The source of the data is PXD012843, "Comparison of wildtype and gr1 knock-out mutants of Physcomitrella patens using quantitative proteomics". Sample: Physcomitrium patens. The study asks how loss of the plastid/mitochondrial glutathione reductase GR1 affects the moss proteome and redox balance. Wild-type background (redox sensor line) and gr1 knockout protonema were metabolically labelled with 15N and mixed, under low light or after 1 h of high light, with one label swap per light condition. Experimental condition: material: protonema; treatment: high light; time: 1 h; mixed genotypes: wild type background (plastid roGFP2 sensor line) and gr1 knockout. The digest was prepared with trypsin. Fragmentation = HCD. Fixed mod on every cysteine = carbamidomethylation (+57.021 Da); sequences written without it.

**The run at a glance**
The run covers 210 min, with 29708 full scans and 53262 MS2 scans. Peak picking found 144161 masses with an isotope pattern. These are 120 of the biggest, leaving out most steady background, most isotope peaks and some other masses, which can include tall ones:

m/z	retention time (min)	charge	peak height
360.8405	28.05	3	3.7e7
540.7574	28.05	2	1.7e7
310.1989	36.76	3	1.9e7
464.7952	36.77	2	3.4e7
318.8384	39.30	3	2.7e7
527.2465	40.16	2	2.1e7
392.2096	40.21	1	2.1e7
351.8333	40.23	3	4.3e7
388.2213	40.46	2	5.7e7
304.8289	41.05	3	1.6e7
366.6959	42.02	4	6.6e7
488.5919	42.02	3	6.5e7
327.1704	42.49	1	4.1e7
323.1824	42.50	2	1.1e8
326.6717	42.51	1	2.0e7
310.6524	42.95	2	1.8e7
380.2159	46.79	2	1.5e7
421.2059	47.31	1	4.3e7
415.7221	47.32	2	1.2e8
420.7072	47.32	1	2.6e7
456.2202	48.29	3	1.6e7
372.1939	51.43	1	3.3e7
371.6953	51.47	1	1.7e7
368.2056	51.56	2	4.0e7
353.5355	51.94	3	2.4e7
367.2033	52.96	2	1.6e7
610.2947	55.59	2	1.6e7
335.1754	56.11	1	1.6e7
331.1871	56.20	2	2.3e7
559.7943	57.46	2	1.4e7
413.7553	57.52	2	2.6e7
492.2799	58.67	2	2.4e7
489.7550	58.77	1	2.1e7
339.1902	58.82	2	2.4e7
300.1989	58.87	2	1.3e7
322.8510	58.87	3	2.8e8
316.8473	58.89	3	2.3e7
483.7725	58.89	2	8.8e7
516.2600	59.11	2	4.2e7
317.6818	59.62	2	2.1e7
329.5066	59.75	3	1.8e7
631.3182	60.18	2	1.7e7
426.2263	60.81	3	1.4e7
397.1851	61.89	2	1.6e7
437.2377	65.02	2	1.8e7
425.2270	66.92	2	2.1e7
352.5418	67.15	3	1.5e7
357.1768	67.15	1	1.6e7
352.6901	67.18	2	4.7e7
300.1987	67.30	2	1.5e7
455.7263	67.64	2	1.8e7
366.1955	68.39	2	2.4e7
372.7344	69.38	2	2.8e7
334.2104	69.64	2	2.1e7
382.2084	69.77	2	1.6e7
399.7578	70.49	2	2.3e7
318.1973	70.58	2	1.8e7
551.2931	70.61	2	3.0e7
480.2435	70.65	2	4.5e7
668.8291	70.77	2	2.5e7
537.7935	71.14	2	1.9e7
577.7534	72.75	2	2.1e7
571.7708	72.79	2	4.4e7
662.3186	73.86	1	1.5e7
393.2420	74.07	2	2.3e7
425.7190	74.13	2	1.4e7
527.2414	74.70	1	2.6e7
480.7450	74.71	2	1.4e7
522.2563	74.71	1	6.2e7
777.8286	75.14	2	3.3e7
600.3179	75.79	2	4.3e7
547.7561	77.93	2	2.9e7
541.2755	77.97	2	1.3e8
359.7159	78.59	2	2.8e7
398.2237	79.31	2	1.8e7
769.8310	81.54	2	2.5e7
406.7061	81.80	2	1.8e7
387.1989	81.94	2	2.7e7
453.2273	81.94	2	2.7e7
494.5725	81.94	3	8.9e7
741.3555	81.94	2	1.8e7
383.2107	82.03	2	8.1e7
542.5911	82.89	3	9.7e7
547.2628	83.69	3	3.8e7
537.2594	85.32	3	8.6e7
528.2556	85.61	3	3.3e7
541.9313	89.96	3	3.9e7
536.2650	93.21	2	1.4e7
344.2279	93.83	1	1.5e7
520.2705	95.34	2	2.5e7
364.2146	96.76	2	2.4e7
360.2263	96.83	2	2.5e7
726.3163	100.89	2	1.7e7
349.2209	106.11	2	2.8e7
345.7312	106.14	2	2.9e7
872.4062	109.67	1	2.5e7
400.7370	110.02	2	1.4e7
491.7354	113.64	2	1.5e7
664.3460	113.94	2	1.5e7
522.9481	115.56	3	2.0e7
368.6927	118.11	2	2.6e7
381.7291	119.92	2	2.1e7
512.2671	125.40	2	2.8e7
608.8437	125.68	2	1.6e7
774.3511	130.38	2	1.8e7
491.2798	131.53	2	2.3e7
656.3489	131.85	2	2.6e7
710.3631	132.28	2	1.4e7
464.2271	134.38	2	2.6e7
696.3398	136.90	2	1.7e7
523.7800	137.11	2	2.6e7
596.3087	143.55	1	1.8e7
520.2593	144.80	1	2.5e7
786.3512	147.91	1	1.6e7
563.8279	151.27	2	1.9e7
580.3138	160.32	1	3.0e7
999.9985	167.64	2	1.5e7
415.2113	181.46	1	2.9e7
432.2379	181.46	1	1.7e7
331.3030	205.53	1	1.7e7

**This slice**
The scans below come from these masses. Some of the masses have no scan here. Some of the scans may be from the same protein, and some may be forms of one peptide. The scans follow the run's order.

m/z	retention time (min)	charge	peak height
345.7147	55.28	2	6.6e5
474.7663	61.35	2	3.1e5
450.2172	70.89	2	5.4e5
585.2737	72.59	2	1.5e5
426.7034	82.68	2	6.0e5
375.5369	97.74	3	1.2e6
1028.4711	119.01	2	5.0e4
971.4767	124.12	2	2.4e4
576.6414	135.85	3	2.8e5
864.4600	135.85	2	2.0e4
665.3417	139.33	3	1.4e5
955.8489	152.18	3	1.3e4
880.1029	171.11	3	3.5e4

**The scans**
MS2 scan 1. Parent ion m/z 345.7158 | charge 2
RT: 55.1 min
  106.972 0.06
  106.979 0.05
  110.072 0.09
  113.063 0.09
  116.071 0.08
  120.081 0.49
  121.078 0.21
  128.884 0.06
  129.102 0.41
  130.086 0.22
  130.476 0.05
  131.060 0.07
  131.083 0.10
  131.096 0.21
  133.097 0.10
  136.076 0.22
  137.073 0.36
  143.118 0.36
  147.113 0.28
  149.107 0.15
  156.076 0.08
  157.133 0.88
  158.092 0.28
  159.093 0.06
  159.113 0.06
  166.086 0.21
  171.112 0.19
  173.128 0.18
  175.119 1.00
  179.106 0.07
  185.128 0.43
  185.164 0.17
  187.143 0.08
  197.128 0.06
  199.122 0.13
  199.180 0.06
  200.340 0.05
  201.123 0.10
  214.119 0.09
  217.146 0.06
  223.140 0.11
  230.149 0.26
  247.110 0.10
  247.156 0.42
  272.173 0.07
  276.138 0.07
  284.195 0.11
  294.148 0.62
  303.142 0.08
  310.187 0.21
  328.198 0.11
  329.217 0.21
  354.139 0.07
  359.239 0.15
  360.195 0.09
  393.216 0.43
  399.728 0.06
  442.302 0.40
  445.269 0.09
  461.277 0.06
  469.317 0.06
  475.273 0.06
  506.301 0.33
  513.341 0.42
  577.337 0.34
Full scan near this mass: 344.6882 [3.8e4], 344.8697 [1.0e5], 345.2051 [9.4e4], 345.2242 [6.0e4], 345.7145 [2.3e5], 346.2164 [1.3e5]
Assignment: no reliable match

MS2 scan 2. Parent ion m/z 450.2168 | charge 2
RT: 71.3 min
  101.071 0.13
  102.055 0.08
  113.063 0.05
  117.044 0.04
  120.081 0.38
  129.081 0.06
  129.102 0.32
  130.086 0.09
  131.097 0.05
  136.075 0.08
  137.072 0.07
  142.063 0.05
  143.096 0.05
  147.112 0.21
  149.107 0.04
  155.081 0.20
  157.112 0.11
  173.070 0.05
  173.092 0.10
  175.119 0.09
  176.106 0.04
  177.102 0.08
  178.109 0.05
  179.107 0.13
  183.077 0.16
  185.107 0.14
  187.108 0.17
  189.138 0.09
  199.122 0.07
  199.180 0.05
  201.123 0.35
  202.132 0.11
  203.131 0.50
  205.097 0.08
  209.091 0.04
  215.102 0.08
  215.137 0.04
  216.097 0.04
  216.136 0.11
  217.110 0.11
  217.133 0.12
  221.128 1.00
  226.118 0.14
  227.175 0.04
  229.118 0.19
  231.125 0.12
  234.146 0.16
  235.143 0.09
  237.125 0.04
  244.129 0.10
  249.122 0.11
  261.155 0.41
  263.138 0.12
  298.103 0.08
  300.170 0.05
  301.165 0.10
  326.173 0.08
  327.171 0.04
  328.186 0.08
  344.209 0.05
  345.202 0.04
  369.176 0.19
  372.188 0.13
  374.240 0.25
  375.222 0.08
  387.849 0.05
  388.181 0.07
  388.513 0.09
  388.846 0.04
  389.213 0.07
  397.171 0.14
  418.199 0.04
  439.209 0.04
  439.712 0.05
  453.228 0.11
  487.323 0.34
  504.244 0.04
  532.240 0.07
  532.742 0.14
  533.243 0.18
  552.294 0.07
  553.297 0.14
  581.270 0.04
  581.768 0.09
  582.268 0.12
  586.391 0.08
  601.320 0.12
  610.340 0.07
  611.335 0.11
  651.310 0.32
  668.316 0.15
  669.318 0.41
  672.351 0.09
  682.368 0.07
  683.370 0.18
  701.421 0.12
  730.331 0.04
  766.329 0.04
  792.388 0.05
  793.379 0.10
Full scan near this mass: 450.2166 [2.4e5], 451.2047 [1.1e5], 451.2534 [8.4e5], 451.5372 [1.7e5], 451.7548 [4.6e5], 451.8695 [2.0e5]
Assignment: TFFDQNK
Confidence: firm, 98%
Ions assigned: a2 = 221.128; y2 = 261.155; immonium F = 120.081; y1-H2O = 129.102; y5 = 651.310; y1 = 147.112; y3-NH3 = 372.188; immonium Q = 101.071; b2 = 249.122; y2-NH3 = 244.129; y1-NH3 = 130.086; y3 = 389.213; y4 = 504.244

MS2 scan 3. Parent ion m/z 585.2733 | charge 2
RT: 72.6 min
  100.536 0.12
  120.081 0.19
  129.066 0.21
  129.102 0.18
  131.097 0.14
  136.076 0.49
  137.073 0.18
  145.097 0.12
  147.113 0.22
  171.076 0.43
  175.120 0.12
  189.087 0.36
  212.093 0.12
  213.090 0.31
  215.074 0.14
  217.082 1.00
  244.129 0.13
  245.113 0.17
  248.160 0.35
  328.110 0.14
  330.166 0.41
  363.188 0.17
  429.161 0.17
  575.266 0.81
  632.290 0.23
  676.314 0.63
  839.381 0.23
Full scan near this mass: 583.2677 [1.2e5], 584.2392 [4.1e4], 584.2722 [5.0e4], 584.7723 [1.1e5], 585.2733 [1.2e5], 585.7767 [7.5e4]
Assignment: TDLYTPDDTK picked at isotope +1
Confidence: firm, 99%
Ions assigned: b2 = 217.082; y5 = 575.266; y6 = 676.314; immonium Y = 136.076; b3 = 330.166; a2 = 189.087; y2 = 248.160; y7 = 839.381; y1 = 147.113; y1-H2O = 129.102; internal-TPDD = 429.161; y3 = 363.188

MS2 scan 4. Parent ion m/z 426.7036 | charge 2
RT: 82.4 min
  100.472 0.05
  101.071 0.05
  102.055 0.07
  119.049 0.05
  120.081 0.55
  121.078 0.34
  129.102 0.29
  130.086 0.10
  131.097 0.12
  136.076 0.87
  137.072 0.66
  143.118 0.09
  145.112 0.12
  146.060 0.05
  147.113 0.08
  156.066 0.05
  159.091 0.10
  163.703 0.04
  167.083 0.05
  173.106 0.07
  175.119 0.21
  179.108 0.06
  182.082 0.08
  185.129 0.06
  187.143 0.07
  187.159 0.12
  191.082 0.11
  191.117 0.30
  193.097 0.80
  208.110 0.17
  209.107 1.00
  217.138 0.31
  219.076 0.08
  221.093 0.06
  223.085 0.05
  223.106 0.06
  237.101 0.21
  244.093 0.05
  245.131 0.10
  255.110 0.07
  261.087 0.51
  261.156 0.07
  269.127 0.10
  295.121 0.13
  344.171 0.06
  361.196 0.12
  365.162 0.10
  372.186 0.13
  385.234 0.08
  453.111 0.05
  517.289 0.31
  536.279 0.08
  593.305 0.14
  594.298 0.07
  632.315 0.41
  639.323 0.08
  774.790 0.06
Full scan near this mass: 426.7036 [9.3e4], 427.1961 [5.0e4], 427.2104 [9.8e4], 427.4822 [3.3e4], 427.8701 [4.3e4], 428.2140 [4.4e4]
Assignment: GYDGVWR
Confidence: tentative, 50%
Ions assigned: immonium Y = 136.076; a2 = 193.097; y5 = 632.315; y4 = 517.289; y1 = 175.119; y2 = 361.196; immonium W = 159.091; y2-NH3 = 344.171; b2 = 221.093

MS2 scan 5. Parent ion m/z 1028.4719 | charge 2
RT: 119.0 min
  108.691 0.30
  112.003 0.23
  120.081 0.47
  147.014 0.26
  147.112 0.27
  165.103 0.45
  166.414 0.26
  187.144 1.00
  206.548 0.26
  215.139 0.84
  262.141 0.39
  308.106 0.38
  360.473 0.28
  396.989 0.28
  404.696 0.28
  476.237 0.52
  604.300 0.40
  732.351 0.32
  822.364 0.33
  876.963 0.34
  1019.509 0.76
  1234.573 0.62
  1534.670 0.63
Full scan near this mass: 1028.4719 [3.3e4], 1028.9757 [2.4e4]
Assignment: TLFCGDQSQSSLQQDVDK
Confidence: firm, 99%
Ions assigned: a2 = 187.144; b2 = 215.139; y9 = 1019.509; y14 = 1534.670; y11 = 1234.573; y4 = 476.237; immonium F = 120.081; y5 = 604.300; y2 = 262.141; internal-FC = 308.106; y6 = 732.351; y1 = 147.112

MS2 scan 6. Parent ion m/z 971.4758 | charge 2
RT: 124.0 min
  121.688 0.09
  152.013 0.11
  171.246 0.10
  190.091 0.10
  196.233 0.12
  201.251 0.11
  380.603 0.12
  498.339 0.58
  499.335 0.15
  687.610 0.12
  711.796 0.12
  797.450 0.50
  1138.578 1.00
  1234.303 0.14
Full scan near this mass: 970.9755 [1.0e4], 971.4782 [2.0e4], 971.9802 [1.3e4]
Assignment: GQTQAM(ox)AVPEDPSDPLLR picked at isotope +1
Confidence: tentative, 60%
Ions assigned: y10 = 1138.578; y4 = 498.339; y7 = 797.450

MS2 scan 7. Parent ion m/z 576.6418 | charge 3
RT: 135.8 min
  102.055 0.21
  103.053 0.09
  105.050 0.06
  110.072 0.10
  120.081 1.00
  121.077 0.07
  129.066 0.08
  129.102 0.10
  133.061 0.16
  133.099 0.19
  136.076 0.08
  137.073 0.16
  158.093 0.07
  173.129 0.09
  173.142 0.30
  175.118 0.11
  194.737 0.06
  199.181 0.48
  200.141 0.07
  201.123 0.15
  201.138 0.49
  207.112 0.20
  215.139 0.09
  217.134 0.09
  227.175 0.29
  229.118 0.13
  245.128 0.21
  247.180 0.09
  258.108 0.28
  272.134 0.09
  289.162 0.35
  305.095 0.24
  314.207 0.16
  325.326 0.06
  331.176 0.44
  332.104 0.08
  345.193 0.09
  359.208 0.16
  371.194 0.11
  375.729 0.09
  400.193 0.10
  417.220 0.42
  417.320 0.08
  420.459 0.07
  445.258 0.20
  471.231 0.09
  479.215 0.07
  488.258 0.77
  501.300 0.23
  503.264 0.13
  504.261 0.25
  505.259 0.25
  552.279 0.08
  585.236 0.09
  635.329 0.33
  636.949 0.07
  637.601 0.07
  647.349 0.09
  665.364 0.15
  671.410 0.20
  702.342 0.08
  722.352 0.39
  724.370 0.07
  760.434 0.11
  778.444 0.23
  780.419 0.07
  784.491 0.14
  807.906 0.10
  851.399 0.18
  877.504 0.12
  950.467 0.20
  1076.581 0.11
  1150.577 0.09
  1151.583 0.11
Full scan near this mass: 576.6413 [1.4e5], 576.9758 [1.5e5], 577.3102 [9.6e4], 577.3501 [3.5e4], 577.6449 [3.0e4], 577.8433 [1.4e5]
Assignment: ILVDHSIVESFAQGGR
Confidence: firm, 99%
Ions assigned: immonium F = 120.081; y5 = 488.258; a2 = 199.181; y4 = 417.220; y7 = 722.352; y3 = 289.162; y6 = 635.329; b2 = 227.175; b7 = 778.444; immonium E = 102.055; y9 = 950.467; y8 = 851.399; internal-SI = 201.123; b6 = 665.364; internal-VE = 229.118; b8 = 877.504; y1 = 175.118; b7-H2O = 760.434; y11 iso1 = 1151.583; y15^2 = 807.906; immonium H = 110.072; y4-NH3 = 400.193; y5-NH3 = 471.231; y11 = 1150.577; internal-SI-CO = 173.129; b6-H2O = 647.349; y3-NH3 = 272.134; y1-NH3 = 158.093

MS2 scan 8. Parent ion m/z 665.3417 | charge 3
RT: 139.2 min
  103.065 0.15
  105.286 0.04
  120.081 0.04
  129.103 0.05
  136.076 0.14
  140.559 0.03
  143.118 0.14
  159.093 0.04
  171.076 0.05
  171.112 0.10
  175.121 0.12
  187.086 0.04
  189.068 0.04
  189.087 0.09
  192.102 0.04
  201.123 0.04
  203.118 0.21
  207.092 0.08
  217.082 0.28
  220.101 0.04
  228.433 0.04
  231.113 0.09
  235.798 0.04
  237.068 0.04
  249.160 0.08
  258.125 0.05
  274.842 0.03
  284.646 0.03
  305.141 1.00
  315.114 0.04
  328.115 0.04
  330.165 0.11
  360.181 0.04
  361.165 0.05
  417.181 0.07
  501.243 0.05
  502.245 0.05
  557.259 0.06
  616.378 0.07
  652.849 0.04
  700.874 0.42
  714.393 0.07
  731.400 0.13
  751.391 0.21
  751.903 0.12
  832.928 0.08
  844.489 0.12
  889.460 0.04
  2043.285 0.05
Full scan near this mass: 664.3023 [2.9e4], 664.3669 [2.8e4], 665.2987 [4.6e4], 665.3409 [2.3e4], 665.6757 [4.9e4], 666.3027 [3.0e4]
Assignment: TDLYTPDDTKLDTGLGLR
Confidence: good, 90%
Ions assigned: y13^2 = 700.874; b2 = 217.082; y14^2 = 751.391; immonium Y = 136.076; y7 = 731.400; y1 = 175.121; y8 = 844.489; b3 = 330.165; a2 = 189.087; y15^2 = 832.928; y6 = 616.378; internal-PDDTK = 557.259; y16^2 = 889.460; internal-PDD = 328.115

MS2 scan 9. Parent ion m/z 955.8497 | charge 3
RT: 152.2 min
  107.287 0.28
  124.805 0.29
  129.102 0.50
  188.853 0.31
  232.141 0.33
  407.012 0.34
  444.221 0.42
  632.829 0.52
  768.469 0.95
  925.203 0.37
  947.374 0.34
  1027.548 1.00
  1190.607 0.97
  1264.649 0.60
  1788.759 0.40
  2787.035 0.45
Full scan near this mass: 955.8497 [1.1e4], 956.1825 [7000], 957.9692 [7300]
Assignment: KPGEAQPQLEVSPITVYGSDPQLVVGR picked at isotope +1
Confidence: tentative, 60%
Ions assigned: y10 = 1027.548; y11 = 1190.607; y7 = 768.469; b12 = 1264.649; b12^2 = 632.829; y2 = 232.141

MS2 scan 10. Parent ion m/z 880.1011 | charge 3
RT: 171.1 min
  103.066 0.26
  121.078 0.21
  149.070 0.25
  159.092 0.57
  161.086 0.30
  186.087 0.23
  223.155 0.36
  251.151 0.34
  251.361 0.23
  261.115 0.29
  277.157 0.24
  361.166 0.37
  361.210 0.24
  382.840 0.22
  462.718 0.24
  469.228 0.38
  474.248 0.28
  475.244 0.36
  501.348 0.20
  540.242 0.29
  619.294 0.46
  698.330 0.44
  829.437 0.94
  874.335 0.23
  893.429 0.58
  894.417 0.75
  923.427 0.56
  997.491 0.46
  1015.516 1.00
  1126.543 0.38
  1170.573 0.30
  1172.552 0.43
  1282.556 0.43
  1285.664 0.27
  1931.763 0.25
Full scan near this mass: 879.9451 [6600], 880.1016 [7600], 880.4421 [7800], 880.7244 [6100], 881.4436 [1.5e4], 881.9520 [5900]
Assignment: HIWLDEESSANLVQWPIEEVDK picked at isotope +1
Confidence: good, 90%
Ions assigned: y8 = 1015.516; y7 = 829.437; immonium W = 159.092; b7 = 923.427; y8-H2O = 997.491; y5 = 619.294; b12^2 = 698.330; b11 = 1282.556; y9-NH3 = 1126.543; internal-PIEE = 469.228; a2 = 223.155; b2 = 251.151; b9-H2O^2 = 540.242; y3 = 361.210; internal-AN = 186.087

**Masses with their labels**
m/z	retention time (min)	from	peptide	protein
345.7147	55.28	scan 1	no label	-
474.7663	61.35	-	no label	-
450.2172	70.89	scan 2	TFFDQNK	Beta-fructofuranosidase (A0A2K1KFF0)
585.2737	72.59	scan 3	TDLYTPDDTK picked at isotope +1	Beta-fructofuranosidase (A0A2K1KFF0)
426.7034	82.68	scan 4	GYDGVWR (uncertain)	Beta-fructofuranosidase (A0A2K1KFF0), if the peptide is right
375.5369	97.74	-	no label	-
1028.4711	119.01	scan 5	TLFCGDQSQSSLQQDVDK	Beta-fructofuranosidase (A0A2K1KFF0)
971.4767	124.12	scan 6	GQTQAM(ox)AVPEDPSDPLLR picked at isotope +1 (uncertain)	Beta-fructofuranosidase (A0A2K1KFF0), if the peptide is right
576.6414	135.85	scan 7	ILVDHSIVESFAQGGR	Beta-fructofuranosidase (A0A2K1KFF0)
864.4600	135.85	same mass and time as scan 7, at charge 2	ILVDHSIVESFAQGGR	Beta-fructofuranosidase (A0A2K1KFF0)
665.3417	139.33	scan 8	TDLYTPDDTKLDTGLGLR	Beta-fructofuranosidase (A0A2K1KFF0)
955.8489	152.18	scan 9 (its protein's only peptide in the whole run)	KPGEAQPQLEVSPITVYGSDPQLVVGR picked at isotope +1 (uncertain)	Enhancer of mRNA-decapping protein 4 WD40 repeat region domain-containing protein (A0A7I4AYQ0), if the peptide is right (rests on one peptide)
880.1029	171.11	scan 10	HIWLDEESSANLVQWPIEEVDK picked at isotope +1	Beta-fructofuranosidase (A0A2K1KFF0)

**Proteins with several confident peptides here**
- Scans 2, 3, 5, 7, 8 and 10: 6 peptides of Beta-fructofuranosidase (LOC112283601, A0A2K1KFF0). These scans cover residues 311-328, 339-345, 377-398, 507-524 and 544-559 of its 608 residues. Scans 4 and 6 may belong here too.